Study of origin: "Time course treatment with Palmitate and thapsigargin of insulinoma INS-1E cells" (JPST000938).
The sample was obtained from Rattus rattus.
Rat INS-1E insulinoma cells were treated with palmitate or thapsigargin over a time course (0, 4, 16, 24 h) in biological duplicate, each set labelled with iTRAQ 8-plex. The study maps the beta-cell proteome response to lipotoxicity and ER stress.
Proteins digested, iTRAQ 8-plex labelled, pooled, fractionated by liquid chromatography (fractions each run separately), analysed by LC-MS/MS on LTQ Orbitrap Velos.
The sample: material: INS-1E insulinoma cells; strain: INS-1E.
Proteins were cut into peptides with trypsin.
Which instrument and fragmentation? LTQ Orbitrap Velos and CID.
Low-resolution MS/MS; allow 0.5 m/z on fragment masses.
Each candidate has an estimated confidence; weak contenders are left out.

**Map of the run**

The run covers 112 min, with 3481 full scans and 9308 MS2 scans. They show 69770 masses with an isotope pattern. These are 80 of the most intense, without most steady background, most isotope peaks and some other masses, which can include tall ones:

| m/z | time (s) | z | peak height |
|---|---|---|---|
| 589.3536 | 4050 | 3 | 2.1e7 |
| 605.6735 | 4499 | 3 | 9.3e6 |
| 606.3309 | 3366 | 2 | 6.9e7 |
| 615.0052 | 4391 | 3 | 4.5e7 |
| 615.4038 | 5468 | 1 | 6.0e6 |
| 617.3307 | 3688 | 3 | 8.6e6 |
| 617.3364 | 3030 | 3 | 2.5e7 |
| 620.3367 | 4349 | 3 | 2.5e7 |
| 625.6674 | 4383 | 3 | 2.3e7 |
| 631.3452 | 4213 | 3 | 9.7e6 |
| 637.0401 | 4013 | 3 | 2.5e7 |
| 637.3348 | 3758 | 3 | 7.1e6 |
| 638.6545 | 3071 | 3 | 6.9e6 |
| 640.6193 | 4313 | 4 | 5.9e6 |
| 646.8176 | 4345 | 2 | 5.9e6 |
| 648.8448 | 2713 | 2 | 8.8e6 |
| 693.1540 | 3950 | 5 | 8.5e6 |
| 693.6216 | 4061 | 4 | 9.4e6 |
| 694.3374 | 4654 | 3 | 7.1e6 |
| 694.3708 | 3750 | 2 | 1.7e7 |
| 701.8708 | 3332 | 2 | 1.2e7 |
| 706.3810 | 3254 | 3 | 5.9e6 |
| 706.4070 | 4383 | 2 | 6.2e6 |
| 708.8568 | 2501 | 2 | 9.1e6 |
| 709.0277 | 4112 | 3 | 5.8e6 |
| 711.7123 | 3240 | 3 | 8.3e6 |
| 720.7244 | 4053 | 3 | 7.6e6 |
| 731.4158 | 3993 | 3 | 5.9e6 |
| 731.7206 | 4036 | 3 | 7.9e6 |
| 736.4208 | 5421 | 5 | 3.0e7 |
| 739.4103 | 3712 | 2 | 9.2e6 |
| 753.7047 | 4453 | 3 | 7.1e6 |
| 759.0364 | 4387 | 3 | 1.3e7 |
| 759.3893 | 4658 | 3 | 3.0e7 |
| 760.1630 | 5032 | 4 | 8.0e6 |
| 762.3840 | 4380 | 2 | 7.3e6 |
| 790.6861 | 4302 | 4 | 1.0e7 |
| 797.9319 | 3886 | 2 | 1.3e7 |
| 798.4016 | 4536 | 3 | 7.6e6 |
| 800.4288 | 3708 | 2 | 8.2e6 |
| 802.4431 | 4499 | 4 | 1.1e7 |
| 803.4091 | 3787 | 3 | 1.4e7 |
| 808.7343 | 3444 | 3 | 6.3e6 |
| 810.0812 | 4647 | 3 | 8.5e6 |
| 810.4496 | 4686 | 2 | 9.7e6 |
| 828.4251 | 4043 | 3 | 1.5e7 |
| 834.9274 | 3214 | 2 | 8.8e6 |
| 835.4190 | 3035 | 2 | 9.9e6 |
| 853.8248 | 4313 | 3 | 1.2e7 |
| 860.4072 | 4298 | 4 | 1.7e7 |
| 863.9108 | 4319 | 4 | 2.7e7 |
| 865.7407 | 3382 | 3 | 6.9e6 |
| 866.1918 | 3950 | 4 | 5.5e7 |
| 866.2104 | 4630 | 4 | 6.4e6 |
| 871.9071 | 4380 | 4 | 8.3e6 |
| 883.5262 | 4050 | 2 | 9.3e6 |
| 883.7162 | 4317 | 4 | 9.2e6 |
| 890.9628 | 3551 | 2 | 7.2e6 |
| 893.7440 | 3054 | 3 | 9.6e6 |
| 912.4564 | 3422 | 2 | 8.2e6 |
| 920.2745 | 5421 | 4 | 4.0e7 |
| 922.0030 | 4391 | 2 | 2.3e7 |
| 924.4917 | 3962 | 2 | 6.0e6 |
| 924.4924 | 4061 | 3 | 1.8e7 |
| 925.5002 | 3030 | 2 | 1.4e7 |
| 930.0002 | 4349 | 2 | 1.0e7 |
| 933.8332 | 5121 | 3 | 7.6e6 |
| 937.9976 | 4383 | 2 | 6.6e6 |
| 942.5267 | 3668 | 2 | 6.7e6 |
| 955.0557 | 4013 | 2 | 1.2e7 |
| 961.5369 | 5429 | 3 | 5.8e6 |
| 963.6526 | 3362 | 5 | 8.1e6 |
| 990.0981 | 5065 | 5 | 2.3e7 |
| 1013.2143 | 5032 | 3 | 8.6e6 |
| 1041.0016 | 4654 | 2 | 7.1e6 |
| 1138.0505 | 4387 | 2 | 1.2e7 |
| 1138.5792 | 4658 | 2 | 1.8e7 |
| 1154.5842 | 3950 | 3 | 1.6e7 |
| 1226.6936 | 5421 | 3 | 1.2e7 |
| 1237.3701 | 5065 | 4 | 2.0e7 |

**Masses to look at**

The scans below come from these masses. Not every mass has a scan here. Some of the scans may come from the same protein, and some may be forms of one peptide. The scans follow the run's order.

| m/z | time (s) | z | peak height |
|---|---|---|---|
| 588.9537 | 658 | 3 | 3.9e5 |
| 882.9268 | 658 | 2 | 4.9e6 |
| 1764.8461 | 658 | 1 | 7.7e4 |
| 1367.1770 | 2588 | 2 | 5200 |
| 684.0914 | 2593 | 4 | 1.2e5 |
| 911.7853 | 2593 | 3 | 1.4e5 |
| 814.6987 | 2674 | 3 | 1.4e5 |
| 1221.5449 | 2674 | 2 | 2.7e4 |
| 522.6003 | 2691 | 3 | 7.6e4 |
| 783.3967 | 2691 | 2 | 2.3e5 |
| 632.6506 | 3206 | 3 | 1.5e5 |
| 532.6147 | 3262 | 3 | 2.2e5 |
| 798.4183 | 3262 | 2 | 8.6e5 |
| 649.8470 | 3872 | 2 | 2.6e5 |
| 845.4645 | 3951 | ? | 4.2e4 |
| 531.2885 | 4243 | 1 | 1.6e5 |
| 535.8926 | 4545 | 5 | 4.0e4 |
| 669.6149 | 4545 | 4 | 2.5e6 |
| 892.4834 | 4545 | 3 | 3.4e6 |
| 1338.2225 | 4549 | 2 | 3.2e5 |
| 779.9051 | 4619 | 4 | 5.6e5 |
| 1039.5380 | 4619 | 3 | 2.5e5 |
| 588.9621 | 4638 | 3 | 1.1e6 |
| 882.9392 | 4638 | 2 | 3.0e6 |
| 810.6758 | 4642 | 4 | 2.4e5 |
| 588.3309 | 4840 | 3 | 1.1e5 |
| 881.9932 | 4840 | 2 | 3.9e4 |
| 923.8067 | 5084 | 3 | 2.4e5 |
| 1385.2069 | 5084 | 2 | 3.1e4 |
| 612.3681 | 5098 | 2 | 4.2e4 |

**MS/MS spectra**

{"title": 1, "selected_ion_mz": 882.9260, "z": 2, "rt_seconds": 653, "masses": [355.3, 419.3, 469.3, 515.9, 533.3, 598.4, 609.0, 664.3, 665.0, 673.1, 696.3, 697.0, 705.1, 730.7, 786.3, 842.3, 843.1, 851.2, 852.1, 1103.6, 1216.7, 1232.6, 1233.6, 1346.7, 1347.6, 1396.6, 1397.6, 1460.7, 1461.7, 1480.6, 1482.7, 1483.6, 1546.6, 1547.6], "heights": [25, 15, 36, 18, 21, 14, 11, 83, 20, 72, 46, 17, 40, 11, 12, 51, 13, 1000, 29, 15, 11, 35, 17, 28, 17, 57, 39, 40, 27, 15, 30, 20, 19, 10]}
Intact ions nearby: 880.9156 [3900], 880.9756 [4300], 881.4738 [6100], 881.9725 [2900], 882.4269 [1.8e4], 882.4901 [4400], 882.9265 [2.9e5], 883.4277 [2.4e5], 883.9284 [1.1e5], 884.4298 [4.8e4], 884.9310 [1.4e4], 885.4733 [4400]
Putative peptide: [Acetyl]-AQDQGEK[iTRAQ8plex]ENPM[Oxidation]R - high, 90%
Peak assignments:
mz,ion
533.3,y4
705.1,y9^2
1103.6,b7
1232.6,b8
1346.7,b9
1233.6,b8 isotope
1347.6,b9 isotope

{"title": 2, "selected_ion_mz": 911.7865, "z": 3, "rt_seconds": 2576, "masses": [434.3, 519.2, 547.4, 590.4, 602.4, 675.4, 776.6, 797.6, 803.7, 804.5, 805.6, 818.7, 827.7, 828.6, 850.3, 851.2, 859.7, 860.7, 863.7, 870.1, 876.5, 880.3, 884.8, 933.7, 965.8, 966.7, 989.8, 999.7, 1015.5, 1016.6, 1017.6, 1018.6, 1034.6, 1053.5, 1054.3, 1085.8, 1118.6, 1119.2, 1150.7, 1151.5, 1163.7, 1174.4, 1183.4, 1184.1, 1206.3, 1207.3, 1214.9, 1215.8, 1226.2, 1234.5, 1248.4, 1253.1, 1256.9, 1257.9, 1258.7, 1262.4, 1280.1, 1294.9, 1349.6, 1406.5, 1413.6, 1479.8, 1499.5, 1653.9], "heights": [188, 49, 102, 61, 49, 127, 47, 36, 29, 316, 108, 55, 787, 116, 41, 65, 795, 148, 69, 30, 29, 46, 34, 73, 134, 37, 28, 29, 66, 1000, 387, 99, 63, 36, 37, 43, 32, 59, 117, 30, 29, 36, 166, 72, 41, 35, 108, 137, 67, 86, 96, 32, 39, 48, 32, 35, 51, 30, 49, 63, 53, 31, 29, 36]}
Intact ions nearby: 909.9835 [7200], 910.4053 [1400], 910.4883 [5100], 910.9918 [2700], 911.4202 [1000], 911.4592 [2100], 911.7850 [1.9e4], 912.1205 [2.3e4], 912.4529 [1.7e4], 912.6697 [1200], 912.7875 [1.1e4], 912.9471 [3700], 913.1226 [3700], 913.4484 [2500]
Putative peptide: [iTRAQ8plex]-EIQEPDPTYEEK[iTRAQ8plex]M[Oxidation]QTDR - very high, 99%
Peak assignments:
mz,ion
859.7,y11^2
965.8,y13^2
1150.7,y16^2
434.3,b1
547.4,b2
675.4,b3
804.5,b4
1016.6,b6
1034.6,b12^2
805.6,b4 isotope
1017.6,b6 isotope

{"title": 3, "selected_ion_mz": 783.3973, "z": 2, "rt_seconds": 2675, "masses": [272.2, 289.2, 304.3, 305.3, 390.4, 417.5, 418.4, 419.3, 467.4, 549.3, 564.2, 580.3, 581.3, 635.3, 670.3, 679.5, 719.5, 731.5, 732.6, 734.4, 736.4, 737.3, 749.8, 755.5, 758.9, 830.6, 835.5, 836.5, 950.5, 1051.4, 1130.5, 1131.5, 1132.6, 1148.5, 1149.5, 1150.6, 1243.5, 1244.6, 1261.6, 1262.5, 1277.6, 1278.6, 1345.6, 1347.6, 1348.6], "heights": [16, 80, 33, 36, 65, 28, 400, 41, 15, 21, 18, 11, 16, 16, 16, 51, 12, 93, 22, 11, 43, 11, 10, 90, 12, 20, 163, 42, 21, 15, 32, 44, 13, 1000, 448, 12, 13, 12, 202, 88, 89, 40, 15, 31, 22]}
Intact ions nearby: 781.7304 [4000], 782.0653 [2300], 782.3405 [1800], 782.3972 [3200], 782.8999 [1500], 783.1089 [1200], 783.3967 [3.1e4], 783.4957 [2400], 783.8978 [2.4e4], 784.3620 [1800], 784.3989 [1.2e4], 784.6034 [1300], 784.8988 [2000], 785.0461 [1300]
Putative peptide: [iTRAQ8plex]-LPTDVTAC[Carbamidomethyl]DNR - very high, 99%
Peak assignments:
mz,ion
289.2,y2
564.2,y4
736.4,y6
835.5,y7
950.5,y8
1148.5,y10
418.4,b1
731.5,b4
830.6,b5
1277.6,b9
1130.5,y10-18
1131.5,y10-17
390.4,a1
419.3,b1 isotope
732.6,b4 isotope
737.3,y6 isotope
836.5,y7 isotope
1132.6,y10-17 isotope
1149.5,y10 isotope
1278.6,b9 isotope

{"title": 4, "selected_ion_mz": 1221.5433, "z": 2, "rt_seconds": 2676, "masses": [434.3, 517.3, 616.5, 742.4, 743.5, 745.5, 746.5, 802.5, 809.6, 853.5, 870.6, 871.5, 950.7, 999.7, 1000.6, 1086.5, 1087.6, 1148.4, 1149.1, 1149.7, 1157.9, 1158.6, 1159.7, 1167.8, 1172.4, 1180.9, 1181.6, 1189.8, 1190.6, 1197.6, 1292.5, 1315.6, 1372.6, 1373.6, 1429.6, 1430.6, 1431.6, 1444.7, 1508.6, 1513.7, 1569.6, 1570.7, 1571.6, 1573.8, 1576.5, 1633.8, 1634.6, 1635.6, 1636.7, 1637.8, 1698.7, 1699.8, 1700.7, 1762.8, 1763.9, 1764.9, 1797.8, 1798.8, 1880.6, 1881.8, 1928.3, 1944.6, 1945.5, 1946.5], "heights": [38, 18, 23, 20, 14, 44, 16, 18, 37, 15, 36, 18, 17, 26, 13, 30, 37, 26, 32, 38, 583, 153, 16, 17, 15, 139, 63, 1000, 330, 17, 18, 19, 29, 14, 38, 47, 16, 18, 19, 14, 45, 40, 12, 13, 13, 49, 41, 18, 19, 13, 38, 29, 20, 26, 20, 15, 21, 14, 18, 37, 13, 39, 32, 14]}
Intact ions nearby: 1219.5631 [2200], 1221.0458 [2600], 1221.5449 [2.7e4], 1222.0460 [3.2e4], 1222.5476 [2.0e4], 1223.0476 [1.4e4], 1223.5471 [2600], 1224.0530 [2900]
Putative peptide: [iTRAQ8plex]-EM[Oxidation]VEGM[Oxidation]GGTQSEQYQEFR - high, 90%
Peak assignments:
mz,ion
742.4,y5
870.6,y6
999.7,y7
1086.5,y8
1372.6,y11
1429.6,y12
1633.8,y14
1762.8,y15
809.6,b4
871.5,y6 isotope
1000.6,y7 isotope
1373.6,y11 isotope
1634.6,y14 isotope
1763.9,y15 isotope

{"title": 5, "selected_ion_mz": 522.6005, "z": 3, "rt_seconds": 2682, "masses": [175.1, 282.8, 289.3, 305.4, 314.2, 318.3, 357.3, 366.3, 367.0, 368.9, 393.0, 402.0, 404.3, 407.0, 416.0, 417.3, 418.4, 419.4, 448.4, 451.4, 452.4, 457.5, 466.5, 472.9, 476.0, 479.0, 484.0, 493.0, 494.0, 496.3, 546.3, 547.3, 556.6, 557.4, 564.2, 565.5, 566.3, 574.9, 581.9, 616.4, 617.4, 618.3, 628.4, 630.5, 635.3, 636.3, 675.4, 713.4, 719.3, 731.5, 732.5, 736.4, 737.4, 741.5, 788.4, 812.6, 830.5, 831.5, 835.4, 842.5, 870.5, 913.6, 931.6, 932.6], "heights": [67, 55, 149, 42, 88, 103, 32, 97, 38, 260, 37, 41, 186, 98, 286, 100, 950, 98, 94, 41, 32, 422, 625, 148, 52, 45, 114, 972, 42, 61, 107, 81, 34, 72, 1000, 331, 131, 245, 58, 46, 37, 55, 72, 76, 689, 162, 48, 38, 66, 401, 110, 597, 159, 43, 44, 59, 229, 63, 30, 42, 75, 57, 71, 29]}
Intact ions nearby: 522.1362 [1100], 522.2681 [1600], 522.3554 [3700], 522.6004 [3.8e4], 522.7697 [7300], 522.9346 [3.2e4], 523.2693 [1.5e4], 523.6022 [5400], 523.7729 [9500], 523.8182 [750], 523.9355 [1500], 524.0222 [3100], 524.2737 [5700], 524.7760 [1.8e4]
The same neutral mass as scan 3, in a different charge state and at about the same time. Recurring here: that scan's b4, b5, y2, y4, y6 and y7.
Putative peptide: [iTRAQ8plex]-LPTDVTAC[Carbamidomethyl]DNR - very high, 99%
Peak assignments:
mz,ion
175.1,y1
289.3,y2
404.3,y3
564.2,y4
282.8,y4^2
635.3,y5
318.3,y5^2
736.4,y6
368.9,y6^2
835.4,y7
476.0,y8^2
574.9,y10^2
616.4,b3
731.5,b4
366.3,b4^2
830.5,b5
416.0,b5^2
931.6,b6
466.5,b6^2
581.9,b8^2
546.3,y4-18
618.3,y5-17
719.3,y6-17
812.6,b5-18
407.0,b5-18^2
913.6,b6-18
457.5,b6-18^2
493.0,b7-18^2
418.4,b1 or y7^2
636.3,y5 isotope
732.5,b4 isotope
737.4,y6 isotope
831.5,b5 isotope
932.6,b6 isotope

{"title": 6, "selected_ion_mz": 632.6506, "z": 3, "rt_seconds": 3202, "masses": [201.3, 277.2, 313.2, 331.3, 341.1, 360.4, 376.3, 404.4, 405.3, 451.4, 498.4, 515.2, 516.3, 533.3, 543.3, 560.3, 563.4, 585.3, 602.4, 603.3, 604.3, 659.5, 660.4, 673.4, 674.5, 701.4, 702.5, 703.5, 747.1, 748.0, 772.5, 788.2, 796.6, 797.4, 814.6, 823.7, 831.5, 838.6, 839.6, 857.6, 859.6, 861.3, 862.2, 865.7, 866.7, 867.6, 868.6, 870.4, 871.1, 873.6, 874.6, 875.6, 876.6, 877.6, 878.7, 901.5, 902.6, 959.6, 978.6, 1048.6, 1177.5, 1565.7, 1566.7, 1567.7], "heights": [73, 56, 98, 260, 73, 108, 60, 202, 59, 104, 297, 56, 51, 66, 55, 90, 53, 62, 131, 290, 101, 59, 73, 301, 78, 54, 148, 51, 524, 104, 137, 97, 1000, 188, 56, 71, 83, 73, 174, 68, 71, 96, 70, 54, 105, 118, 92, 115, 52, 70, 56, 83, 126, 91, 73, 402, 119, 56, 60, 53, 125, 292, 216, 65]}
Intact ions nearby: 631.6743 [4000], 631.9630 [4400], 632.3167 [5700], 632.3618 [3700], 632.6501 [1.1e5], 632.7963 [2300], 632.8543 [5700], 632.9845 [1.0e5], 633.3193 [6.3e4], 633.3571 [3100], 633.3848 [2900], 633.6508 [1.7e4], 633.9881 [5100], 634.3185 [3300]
Putative peptide: [iTRAQ8plex]-VGDD[Dehydrated]VEFEVSSDRR - moderate, 65% or [iTRAQ8plex]-VGD[Dehydrated]DVEFEVSSDRR - very low, 25%
Peak assignments under the best match:
mz,ion
331.3,y2
533.3,y4
360.4,y6^2
747.1,y13^2
404.4,b1
673.4,b4
772.5,b5
901.5,b6
451.4,b6^2
1048.6,b7
1177.5,b8
1565.7,b12
861.3,b13^2
313.2,y2-18
602.4,y5-18
701.4,y6-18
702.5,y6-17
831.5,y7-17
978.6,y8-17
376.3,a1
873.6,a6
498.4,y8^2 or y13^3
603.3,y5-17 or y10-18^2
405.3,b1 isotope
674.5,b4 isotope
703.5,y6-17 isotope
902.6,b6 isotope
1566.7,b12 isotope

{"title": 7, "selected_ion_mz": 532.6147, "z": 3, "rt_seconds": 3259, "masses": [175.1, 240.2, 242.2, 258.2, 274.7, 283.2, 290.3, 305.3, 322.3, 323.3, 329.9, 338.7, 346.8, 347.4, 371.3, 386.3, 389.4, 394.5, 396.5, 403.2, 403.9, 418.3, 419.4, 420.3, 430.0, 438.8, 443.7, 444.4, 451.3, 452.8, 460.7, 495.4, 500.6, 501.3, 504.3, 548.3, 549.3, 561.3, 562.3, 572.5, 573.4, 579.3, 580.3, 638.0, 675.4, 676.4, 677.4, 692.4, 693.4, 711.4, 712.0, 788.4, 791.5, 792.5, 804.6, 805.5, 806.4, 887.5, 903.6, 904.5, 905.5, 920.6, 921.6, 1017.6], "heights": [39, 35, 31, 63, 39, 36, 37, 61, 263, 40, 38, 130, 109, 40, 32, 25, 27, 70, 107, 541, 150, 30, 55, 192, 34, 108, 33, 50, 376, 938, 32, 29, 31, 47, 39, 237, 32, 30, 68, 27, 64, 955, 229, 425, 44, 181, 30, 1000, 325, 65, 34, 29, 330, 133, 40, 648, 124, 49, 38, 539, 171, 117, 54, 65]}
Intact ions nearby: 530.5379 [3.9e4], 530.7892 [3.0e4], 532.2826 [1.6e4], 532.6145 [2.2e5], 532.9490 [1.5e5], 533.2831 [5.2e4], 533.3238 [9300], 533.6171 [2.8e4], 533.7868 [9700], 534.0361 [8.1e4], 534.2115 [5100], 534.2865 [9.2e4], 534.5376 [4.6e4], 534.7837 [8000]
Putative peptide: [iTRAQ8plex]-DQQEVIQEFR - very high, 99%
Peak assignments:
mz,ion
175.1,y1
322.3,y2
451.3,y3
579.3,y4
692.4,y5
346.8,y5^2
791.5,y6
396.5,y6^2
920.6,y7
420.3,b1
548.3,b2
676.4,b3
805.5,b4
403.2,b4^2
904.5,b5
452.8,b5^2
1017.6,b6
573.4,b7^2
638.0,b8^2
561.3,y4-18
562.3,y4-17
675.4,y5-17
788.4,b4-17
887.5,b5-17
338.7,b3^2 or y5-17^2
549.3,b2 isotope
580.3,y4 isotope
677.4,b3 isotope
693.4,y5 isotope
792.5,y6 isotope
806.4,b4 isotope
905.5,b5 isotope
921.6,y7 isotope

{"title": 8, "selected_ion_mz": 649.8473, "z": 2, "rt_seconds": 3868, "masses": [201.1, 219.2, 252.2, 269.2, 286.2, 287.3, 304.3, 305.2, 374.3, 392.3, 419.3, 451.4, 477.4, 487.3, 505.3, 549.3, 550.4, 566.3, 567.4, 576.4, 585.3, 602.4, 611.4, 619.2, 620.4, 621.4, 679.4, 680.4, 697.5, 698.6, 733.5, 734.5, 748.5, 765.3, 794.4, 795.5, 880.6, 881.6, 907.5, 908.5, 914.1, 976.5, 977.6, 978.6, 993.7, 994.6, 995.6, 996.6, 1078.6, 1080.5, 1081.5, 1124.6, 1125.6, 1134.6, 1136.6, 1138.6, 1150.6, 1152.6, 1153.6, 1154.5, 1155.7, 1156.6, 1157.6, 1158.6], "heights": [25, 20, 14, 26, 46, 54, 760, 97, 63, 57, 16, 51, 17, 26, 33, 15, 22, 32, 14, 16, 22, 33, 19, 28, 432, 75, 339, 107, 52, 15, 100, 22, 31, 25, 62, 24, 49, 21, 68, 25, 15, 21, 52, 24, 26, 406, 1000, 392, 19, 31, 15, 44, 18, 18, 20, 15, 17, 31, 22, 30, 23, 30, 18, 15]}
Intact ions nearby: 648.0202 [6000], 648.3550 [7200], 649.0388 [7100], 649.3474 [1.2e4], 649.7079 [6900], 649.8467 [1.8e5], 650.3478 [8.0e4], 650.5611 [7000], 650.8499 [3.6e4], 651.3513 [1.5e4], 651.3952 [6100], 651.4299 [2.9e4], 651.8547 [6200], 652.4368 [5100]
Putative peptide: [iTRAQ8plex]-SLDIFDER - very high, 99%
Peak assignments:
mz,ion
304.3,y2
419.3,y3
566.3,y4
679.4,y5
794.4,y6
907.5,y7
392.3,b1
505.3,b2
620.4,b3
733.5,b4
880.6,b5
995.6,b6
1124.6,b7
286.2,y2-18
287.3,y2-17
487.3,b2-18
602.4,b3-18
977.6,b6-18
477.4,a2
567.4,y4 isotope
621.4,b3 isotope
680.4,y5 isotope
734.5,b4 isotope
795.5,y6 isotope
881.6,b5 isotope
908.5,y7 isotope
978.6,b6-18 isotope
996.6,b6 isotope
1125.6,b7 isotope

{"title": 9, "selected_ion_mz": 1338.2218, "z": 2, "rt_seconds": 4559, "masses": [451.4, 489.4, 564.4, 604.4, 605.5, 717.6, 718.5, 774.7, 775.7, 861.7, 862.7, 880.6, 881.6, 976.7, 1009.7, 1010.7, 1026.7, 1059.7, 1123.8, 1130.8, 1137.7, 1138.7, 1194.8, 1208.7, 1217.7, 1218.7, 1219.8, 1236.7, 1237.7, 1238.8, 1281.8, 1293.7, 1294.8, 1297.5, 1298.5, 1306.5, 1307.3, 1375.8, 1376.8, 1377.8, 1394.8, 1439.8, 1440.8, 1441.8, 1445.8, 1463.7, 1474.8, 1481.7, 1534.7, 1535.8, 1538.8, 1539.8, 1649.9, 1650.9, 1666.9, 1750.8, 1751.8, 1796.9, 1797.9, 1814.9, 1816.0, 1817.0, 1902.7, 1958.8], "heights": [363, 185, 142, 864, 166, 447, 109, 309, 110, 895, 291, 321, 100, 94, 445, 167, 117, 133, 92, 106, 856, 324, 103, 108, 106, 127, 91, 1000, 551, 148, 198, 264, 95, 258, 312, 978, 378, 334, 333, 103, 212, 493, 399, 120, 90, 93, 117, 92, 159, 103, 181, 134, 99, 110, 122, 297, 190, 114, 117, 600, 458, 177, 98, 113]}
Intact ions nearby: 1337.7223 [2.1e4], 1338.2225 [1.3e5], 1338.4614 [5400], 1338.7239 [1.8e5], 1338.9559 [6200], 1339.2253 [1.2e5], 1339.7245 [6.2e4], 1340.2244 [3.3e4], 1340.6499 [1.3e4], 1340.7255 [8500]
Putative peptide: [iTRAQ8plex]-AIDIYEQVGTSAM[Oxidation]DSPLLK[iTRAQ8plex] - very high, 99%
Peak assignments:
mz,ion
451.4,y1
564.4,y2
774.7,y4
861.7,y5
976.7,y6
1123.8,y7
1194.8,y8
1281.8,y9
1439.8,y11
1538.8,y12
1666.9,y13
489.4,b2
604.4,b3
717.6,b4
880.6,b5
1009.7,b6
1137.7,b7
1236.7,b8
1293.7,b9
1394.8,b10
1481.7,b11
1814.9,b14
1649.9,y13-17
1218.7,b8-18
1463.7,b11-18
1796.9,b14-18
1208.7,a8
605.5,b3 isotope
718.5,b4 isotope
775.7,y4 isotope
862.7,y5 isotope
881.6,b5 isotope
1010.7,b6 isotope
1138.7,b7 isotope
1237.7,b8 isotope
1294.8,b9 isotope
1440.8,y11 isotope
1539.8,y12 isotope
1650.9,y13-17 isotope
1816.0,b14 isotope

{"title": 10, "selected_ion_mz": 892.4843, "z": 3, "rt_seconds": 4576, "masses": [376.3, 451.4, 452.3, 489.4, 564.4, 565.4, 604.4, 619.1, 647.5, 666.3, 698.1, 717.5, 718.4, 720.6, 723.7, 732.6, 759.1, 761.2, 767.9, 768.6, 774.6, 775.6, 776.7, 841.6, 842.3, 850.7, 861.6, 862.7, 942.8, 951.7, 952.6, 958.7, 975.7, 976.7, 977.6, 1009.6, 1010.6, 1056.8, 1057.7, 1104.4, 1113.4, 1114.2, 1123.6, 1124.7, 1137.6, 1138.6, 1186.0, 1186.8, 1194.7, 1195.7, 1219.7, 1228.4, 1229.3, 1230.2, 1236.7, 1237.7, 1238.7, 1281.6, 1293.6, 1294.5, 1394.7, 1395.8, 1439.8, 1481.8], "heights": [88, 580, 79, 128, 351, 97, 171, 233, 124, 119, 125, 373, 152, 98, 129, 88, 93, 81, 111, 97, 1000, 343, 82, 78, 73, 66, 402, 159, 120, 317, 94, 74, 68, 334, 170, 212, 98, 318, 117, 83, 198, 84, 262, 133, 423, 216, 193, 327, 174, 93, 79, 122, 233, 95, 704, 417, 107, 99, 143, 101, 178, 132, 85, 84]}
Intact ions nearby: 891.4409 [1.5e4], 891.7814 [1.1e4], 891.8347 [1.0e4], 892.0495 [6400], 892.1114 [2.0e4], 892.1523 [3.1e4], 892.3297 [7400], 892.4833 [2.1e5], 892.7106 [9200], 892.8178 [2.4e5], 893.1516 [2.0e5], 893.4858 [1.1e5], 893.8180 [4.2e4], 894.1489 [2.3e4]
The same neutral mass as scan 9, in a different charge state and at about the same time. Shared peaks include scan 9's y2, y4, y5, y6, y7, y8, y9 and y11.
Putative peptide: [iTRAQ8plex]-AIDIYEQVGTSAM[Oxidation]DSPLLK[iTRAQ8plex] - very high, 99%
Peak assignments:
mz,ion
451.4,y1
564.4,y2
774.6,y4
861.6,y5
976.7,y6
1123.6,y7
1194.7,y8
1281.6,y9
1439.8,y11
720.6,y11^2
376.3,b1
489.4,b2
604.4,b3
717.5,b4
1009.6,b6
1137.6,b7
1236.7,b8
619.1,b8^2
1293.6,b9
647.5,b9^2
1394.7,b10
698.1,b10^2
1481.8,b11
850.7,b13^2
951.7,b15^2
1056.8,b17^2
1113.4,b18^2
958.7,y6-18
1219.7,b8-17
732.6,b11-18^2
767.9,b12-18^2
841.6,b13-18^2
452.3,y1 isotope
565.4,y2 isotope
718.4,b4 isotope
775.6,y4 isotope
862.7,y5 isotope
977.6,y6 isotope
1010.6,b6 isotope
1124.7,y7 isotope
1138.6,b7 isotope
1195.7,y8 isotope
1237.7,b8 isotope
1294.5,b9 isotope
1395.8,b10 isotope

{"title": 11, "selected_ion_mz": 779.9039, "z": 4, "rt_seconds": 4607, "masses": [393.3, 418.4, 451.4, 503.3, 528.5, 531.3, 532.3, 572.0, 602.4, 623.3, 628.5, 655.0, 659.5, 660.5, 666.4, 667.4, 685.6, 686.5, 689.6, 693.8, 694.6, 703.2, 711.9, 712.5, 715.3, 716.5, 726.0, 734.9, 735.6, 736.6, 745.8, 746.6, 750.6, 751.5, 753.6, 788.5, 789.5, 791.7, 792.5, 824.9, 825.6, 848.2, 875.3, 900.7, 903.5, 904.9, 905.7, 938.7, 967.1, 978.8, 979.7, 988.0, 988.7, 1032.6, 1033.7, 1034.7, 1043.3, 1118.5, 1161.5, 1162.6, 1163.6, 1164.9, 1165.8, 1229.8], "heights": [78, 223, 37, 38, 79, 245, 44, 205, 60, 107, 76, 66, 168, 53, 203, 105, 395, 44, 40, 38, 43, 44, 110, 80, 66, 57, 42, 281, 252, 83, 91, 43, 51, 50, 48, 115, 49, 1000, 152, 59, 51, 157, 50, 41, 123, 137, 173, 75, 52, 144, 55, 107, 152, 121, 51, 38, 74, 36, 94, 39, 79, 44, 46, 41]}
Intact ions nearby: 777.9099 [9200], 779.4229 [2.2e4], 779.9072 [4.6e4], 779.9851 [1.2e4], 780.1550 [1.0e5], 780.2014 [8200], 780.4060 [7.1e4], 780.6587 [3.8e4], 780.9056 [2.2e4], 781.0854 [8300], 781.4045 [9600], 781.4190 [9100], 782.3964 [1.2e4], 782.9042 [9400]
Putative peptide: [iTRAQ8plex]-LLQEDEEM[Oxidation]NILVNLSK[iTRAQ8plex]DDW[Dioxidation]R - high, 85%
Peak assignments:
mz,ion
393.3,y2
623.3,y4
572.0,y6^2
685.6,y8^2
734.9,y9^2
791.7,y10^2
848.2,y11^2
904.9,y12^2
978.8,y13^2
1043.3,y14^2
1229.8,y17^2
418.4,b1
531.3,b2
659.5,b3
788.5,b4
903.5,b5
1032.6,b6
1161.5,b7
711.9,b9^2
824.9,b11^2
988.0,b14^2
532.3,b2 isotope
660.5,b3 isotope
789.5,b4 isotope
1033.7,b6 isotope
1162.6,b7 isotope

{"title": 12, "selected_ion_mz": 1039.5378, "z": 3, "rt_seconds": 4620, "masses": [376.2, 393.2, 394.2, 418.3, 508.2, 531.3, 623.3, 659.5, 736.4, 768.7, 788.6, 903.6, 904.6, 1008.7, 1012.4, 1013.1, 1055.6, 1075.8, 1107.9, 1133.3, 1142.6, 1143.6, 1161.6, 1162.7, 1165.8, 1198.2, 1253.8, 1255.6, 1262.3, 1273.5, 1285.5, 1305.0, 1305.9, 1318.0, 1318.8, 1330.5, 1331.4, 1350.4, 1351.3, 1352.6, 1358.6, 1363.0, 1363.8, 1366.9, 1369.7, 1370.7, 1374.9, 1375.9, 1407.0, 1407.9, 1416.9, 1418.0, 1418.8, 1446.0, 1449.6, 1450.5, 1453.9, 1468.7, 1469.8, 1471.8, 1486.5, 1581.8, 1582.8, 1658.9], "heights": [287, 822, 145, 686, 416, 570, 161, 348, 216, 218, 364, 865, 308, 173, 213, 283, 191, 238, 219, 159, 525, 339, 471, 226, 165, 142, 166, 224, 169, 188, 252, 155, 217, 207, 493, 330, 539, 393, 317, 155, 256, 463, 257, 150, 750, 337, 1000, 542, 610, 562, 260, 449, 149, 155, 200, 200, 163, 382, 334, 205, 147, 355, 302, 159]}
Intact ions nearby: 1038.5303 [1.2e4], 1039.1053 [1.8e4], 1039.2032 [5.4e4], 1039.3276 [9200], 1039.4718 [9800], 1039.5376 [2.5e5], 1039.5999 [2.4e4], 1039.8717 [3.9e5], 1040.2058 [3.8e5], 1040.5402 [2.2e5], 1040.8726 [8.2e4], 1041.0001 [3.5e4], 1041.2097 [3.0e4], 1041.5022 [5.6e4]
The same neutral mass as scan 11, in a different charge state and at about the same time. Recurring here: that scan's b1, b2, b3, b4, b5, b7, y2 and y4.
Putative peptide: [iTRAQ8plex]-LLQEDEEM[Oxidation]NILVNLSK[iTRAQ8plex]DDW[Dioxidation]R - high, 90%
Peak assignments:
mz,ion
393.2,y2
508.2,y3
623.3,y4
1055.6,y5
1142.6,y6
1255.6,y7
1369.7,y8
1468.7,y9
1581.8,y10
1107.9,y15^2
1350.4,y19^2
418.3,b1
531.3,b2
659.5,b3
788.6,b4
903.6,b5
1161.6,b7
768.7,b10^2
1363.0,b18^2
1471.8,b19^2
376.2,y2-17
394.2,y2 isotope
904.6,b5 isotope
1143.6,y6 isotope
1162.7,b7 isotope
1370.7,y8 isotope
1469.8,y9 isotope
1582.8,y10 isotope

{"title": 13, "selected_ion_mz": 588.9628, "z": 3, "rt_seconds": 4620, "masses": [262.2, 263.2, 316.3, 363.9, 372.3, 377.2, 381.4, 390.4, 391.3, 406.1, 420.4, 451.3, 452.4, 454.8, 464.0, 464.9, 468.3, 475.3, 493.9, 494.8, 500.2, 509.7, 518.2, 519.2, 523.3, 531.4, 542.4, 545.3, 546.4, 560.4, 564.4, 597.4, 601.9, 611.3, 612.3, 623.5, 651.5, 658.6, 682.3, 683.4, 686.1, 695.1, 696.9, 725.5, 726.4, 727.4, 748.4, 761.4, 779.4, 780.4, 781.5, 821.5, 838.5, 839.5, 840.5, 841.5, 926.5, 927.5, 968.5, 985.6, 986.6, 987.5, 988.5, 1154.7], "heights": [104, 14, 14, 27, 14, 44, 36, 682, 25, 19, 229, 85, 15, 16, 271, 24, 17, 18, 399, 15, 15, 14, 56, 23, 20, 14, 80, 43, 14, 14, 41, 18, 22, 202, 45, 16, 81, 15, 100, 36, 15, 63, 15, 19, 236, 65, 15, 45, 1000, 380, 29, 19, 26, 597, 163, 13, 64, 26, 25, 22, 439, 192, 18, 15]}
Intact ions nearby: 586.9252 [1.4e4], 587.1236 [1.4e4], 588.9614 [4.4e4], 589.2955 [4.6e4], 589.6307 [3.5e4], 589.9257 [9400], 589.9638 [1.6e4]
Putative peptide: [iTRAQ8plex]-YEELFPAFSDSR - very high, 99%
Peak assignments:
mz,ion
262.2,y2
377.2,y3
611.3,y5
682.3,y6
779.4,y7
390.4,y7^2
926.5,y8
464.0,y8^2
726.4,b3
839.5,b4
420.4,b4^2
986.6,b5
493.9,b5^2
542.4,b6^2
1154.7,b7
651.5,b8^2
695.1,b9^2
761.4,y7-18
381.4,y7-18^2
968.5,b5-18
612.3,y5 isotope
683.4,y6 isotope
727.4,b3 isotope
780.4,y7 isotope
840.5,b4 isotope
927.5,y8 isotope
987.5,b5 isotope

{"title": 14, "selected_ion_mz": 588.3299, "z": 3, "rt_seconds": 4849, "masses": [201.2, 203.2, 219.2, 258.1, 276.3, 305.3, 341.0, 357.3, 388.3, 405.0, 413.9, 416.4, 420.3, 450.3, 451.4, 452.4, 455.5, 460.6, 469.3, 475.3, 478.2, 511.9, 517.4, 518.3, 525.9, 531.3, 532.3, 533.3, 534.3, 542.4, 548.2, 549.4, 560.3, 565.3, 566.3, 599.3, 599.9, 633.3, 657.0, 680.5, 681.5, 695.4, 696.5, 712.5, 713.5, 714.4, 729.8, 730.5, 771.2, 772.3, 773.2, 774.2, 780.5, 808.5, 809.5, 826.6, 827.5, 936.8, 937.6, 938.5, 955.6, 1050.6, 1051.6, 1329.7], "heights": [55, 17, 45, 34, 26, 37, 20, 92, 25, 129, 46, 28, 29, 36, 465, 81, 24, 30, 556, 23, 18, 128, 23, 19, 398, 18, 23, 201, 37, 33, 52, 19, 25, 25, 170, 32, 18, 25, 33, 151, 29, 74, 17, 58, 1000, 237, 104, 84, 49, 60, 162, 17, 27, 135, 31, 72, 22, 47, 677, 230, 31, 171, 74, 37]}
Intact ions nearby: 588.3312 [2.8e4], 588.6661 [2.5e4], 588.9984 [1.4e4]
Putative peptide: [iTRAQ8plex]-DIFQEIFDK[iTRAQ8plex] - very high, 99%
Peak assignments:
mz,ion
451.4,y1
566.3,y2
713.5,y3
357.3,y3^2
826.6,y4
413.9,y4^2
955.6,y5
542.4,y6^2
420.3,b1
680.5,b3
808.5,b4
937.6,b5
469.3,b5^2
1050.6,b6
525.9,b6^2
657.0,b8^2
695.4,y3-18
405.0,b4^2 or y4-18^2
533.3,b2 or y6-18^2
452.4,y1 isotope
681.5,b3 isotope
696.5,y3-18 isotope
714.4,y3 isotope
827.5,y4 isotope
938.5,b5 isotope
1051.6,b6 isotope

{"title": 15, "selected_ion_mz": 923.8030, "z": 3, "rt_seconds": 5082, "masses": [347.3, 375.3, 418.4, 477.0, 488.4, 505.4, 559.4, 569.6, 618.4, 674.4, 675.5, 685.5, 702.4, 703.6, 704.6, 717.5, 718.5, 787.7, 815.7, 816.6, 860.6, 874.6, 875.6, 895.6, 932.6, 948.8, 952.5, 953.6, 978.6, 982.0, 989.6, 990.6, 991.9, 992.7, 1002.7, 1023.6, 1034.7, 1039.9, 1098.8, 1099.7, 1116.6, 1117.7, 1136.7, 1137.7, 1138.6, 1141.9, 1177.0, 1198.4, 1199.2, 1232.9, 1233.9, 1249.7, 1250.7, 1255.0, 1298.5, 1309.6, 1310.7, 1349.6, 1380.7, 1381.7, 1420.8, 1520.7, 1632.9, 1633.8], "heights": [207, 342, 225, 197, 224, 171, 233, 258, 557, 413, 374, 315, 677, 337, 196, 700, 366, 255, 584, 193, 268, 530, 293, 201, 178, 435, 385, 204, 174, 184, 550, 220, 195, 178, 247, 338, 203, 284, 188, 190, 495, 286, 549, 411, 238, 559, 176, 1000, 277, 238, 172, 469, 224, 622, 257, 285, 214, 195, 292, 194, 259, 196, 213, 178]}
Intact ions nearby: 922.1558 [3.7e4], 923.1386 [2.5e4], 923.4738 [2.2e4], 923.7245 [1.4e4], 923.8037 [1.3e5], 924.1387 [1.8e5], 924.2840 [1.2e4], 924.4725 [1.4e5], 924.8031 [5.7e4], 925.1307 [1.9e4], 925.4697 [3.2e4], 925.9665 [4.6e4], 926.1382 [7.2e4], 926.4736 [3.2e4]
Putative peptide: [iTRAQ8plex]-EAIVSQM[Oxidation]TEAC[Carbamidomethyl]LNQSLDALLSR - very high, 99%
Peak assignments:
mz,ion
375.3,y3
488.4,y4
559.4,y5
674.4,y6
874.6,y8
1002.7,y9
1116.6,y10
505.4,b2
618.4,b3
717.5,b4
932.6,b6
1309.6,b9
1380.7,b10
948.8,b14^2
991.9,b15^2
1141.9,b18^2
1198.4,b19^2
1255.0,b20^2
1298.5,b21^2
1099.7,y10-17
718.5,b4 isotope
875.6,y8 isotope
1117.7,y10 isotope
1310.7,b9 isotope
1381.7,b10 isotope

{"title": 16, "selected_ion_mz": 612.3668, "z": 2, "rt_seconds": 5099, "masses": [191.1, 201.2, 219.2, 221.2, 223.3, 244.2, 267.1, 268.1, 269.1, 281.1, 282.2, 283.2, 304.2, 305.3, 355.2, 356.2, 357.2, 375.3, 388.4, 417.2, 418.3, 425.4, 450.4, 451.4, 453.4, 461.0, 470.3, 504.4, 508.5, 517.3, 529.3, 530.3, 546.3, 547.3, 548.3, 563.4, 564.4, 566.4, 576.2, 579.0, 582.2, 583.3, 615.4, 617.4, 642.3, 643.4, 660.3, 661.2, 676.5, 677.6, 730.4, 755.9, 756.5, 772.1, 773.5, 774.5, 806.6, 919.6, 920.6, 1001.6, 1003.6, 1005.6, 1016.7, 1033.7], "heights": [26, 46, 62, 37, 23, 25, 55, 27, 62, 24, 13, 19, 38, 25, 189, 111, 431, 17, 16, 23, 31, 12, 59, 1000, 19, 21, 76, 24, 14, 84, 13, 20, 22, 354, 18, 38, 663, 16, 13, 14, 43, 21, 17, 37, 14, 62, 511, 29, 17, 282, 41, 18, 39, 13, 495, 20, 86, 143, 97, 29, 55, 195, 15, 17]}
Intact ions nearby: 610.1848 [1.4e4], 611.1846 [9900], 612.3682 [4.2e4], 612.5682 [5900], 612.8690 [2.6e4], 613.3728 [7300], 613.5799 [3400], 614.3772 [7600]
Putative peptide: [iTRAQ8plex]-IELLFER - very high, 99%
Peak assignments:
mz,ion
304.2,y2
451.4,y3
564.4,y4
677.6,y5
806.6,y6
418.3,b1
547.3,b2
660.3,b3
773.5,b4
546.3,y4-18
548.3,b2 isotope
661.2,b3 isotope
774.5,b4 isotope

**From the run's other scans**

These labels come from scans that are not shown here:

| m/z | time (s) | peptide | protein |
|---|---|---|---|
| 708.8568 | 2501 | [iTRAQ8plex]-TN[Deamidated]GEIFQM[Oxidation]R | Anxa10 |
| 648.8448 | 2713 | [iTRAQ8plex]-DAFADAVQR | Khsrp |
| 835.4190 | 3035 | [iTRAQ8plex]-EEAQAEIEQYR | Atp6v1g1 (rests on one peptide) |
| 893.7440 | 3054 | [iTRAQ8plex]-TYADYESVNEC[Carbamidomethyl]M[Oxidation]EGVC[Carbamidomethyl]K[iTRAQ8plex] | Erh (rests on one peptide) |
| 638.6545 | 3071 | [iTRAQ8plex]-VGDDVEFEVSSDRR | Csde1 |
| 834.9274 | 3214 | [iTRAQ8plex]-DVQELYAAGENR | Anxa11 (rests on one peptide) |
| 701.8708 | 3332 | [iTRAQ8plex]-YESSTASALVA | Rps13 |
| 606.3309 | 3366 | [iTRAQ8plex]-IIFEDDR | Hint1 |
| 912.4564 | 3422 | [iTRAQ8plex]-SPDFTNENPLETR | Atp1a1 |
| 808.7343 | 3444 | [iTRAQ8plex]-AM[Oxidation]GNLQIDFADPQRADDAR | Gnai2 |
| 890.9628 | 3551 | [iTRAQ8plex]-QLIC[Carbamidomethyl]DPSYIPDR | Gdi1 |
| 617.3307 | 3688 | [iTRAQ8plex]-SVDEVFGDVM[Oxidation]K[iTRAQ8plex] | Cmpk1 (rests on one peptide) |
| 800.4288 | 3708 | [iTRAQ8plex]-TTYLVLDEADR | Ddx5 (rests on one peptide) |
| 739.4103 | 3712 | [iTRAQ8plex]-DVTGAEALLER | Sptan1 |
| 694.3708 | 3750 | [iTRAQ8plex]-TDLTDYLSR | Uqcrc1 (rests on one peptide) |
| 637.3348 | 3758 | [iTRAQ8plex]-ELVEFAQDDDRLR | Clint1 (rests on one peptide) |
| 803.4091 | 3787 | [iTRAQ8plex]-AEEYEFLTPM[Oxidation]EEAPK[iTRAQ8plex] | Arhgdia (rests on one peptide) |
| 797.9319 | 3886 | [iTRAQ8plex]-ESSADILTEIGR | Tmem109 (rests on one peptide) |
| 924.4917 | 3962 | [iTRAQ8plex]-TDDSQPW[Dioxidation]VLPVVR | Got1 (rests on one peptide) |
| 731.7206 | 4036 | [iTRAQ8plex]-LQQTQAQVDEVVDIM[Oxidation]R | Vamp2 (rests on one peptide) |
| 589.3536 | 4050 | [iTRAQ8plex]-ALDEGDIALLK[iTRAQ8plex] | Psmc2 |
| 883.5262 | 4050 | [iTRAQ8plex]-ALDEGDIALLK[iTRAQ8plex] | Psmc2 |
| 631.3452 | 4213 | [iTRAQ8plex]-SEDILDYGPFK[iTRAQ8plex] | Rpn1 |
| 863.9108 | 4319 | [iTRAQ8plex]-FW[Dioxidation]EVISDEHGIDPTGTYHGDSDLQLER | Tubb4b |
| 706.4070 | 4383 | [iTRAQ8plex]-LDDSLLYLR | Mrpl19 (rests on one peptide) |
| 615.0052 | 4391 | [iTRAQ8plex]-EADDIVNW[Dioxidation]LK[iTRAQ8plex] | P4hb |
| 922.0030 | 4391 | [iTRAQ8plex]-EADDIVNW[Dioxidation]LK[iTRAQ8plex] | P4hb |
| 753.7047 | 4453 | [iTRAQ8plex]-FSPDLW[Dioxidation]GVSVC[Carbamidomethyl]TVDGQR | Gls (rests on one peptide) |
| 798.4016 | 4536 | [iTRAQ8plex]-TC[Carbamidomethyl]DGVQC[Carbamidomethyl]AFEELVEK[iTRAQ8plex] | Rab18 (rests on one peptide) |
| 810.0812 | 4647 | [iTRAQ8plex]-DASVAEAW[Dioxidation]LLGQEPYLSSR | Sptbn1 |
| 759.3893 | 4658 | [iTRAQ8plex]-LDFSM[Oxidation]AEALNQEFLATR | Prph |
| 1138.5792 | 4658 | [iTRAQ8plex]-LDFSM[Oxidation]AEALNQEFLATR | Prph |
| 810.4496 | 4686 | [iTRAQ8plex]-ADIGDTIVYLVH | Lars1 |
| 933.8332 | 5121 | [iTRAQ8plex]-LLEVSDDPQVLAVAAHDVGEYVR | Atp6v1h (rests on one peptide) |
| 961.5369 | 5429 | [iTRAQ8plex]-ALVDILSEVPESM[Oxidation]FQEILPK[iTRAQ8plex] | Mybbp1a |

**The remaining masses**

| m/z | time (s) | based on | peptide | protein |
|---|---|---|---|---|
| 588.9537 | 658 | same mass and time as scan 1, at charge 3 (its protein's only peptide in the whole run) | [Acetyl]-AQDQGEK[iTRAQ8plex]ENPM[Oxidation]R | Rpl11 (rests on one peptide) |
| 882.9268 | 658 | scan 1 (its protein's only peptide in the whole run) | [Acetyl]-AQDQGEK[iTRAQ8plex]ENPM[Oxidation]R | Rpl11 (rests on one peptide) |
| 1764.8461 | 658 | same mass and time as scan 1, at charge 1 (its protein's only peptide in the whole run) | [Acetyl]-AQDQGEK[iTRAQ8plex]ENPM[Oxidation]R | Rpl11 (rests on one peptide) |
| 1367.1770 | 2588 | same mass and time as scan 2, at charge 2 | [iTRAQ8plex]-EIQEPDPTYEEK[iTRAQ8plex]M[Oxidation]QTDR | Smarca5 |
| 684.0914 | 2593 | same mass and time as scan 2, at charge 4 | [iTRAQ8plex]-EIQEPDPTYEEK[iTRAQ8plex]M[Oxidation]QTDR | Smarca5 |
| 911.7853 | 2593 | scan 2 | [iTRAQ8plex]-EIQEPDPTYEEK[iTRAQ8plex]M[Oxidation]QTDR | Smarca5 |
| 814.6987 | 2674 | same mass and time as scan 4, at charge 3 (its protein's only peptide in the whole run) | [iTRAQ8plex]-EM[Oxidation]VEGM[Oxidation]GGTQSEQYQEFR | Pik3c3 (rests on one peptide) |
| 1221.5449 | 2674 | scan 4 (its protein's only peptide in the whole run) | [iTRAQ8plex]-EM[Oxidation]VEGM[Oxidation]GGTQSEQYQEFR | Pik3c3 (rests on one peptide) |
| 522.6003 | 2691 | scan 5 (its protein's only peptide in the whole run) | [iTRAQ8plex]-LPTDVTAC[Carbamidomethyl]DNR | Nudcd1 (rests on one peptide) |
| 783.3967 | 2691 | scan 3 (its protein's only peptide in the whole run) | [iTRAQ8plex]-LPTDVTAC[Carbamidomethyl]DNR | Nudcd1 (rests on one peptide) |
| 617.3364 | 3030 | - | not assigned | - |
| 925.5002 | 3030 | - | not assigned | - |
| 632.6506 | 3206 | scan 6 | [iTRAQ8plex]-VGDD[Dehydrated]VEFEVSSDRR (site uncertain) | Csde1 |
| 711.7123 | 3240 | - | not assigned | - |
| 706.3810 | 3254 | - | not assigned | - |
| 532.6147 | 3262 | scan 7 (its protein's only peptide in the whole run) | [iTRAQ8plex]-DQQEVIQEFR | Dhx58 (rests on one peptide) |
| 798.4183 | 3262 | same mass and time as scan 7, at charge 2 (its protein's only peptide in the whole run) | [iTRAQ8plex]-DQQEVIQEFR | Dhx58 (rests on one peptide) |
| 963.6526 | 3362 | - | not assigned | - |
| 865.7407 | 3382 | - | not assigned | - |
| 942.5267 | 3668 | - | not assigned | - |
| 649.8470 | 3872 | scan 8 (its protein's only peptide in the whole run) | [iTRAQ8plex]-SLDIFDER | Ccnyl1 (rests on one peptide) |
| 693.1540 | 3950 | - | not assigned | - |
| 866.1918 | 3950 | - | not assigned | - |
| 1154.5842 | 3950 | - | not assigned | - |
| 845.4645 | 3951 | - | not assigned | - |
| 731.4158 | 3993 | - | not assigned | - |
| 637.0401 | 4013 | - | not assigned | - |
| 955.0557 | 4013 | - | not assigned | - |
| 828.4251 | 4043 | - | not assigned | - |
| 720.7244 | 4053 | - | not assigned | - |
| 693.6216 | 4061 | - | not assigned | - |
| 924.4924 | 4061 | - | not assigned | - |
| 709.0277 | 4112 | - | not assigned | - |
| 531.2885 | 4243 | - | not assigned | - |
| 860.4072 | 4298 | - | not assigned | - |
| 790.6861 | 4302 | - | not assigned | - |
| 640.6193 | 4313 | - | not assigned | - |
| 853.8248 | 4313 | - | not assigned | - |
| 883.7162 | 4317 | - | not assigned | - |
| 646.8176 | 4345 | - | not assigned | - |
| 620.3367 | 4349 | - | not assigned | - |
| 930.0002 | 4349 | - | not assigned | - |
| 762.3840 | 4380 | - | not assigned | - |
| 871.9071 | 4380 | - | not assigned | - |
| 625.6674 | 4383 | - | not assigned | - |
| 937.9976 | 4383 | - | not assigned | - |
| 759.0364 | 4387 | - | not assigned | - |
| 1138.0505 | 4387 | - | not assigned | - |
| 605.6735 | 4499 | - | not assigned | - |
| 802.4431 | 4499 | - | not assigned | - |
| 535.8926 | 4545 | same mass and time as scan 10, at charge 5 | [iTRAQ8plex]-AIDIYEQVGTSAM[Oxidation]DSPLLK[iTRAQ8plex] | Napa |
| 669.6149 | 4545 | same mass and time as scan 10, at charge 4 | [iTRAQ8plex]-AIDIYEQVGTSAM[Oxidation]DSPLLK[iTRAQ8plex] | Napa |
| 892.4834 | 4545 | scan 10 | [iTRAQ8plex]-AIDIYEQVGTSAM[Oxidation]DSPLLK[iTRAQ8plex] | Napa |
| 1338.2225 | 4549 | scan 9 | [iTRAQ8plex]-AIDIYEQVGTSAM[Oxidation]DSPLLK[iTRAQ8plex] | Napa |
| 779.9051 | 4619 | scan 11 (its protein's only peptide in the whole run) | [iTRAQ8plex]-LLQEDEEM[Oxidation]NILVNLSK[iTRAQ8plex]DDW[Dioxidation]R | Pde1c (rests on one peptide) |
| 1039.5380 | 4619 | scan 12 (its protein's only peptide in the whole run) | [iTRAQ8plex]-LLQEDEEM[Oxidation]NILVNLSK[iTRAQ8plex]DDW[Dioxidation]R | Pde1c (rests on one peptide) |
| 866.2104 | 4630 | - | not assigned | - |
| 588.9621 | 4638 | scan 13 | [iTRAQ8plex]-YEELFPAFSDSR | Napa |
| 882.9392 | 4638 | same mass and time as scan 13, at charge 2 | [iTRAQ8plex]-YEELFPAFSDSR | Napa |
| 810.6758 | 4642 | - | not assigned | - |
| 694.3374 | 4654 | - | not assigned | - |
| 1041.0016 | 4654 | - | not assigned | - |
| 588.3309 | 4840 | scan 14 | [iTRAQ8plex]-DIFQEIFDK[iTRAQ8plex] | Idh2 |
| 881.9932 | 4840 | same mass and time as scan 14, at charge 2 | [iTRAQ8plex]-DIFQEIFDK[iTRAQ8plex] | Idh2 |
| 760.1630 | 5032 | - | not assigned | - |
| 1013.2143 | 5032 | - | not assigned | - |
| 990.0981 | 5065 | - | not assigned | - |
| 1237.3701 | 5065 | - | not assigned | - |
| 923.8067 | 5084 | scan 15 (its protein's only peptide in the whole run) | [iTRAQ8plex]-EAIVSQM[Oxidation]TEAC[Carbamidomethyl]LNQSLDALLSR | Ripk2 (rests on one peptide) |
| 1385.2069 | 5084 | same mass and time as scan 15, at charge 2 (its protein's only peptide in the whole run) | [iTRAQ8plex]-EAIVSQM[Oxidation]TEAC[Carbamidomethyl]LNQSLDALLSR | Ripk2 (rests on one peptide) |
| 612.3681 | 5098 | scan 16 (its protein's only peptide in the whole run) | [iTRAQ8plex]-IELLFER | Uncharacterized protein (A0ABK0LYQ1) (rests on one peptide) |
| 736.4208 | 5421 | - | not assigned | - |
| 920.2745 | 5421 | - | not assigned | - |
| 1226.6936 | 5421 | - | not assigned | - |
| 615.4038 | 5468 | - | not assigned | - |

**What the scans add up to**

- Scans 9, 10 and 13: 2 peptides of Alpha-soluble NSF attachment protein (Napa, P54921, Rattus norvegicus). These scans cover residues 181-199 and 228-239 of its 295 residues.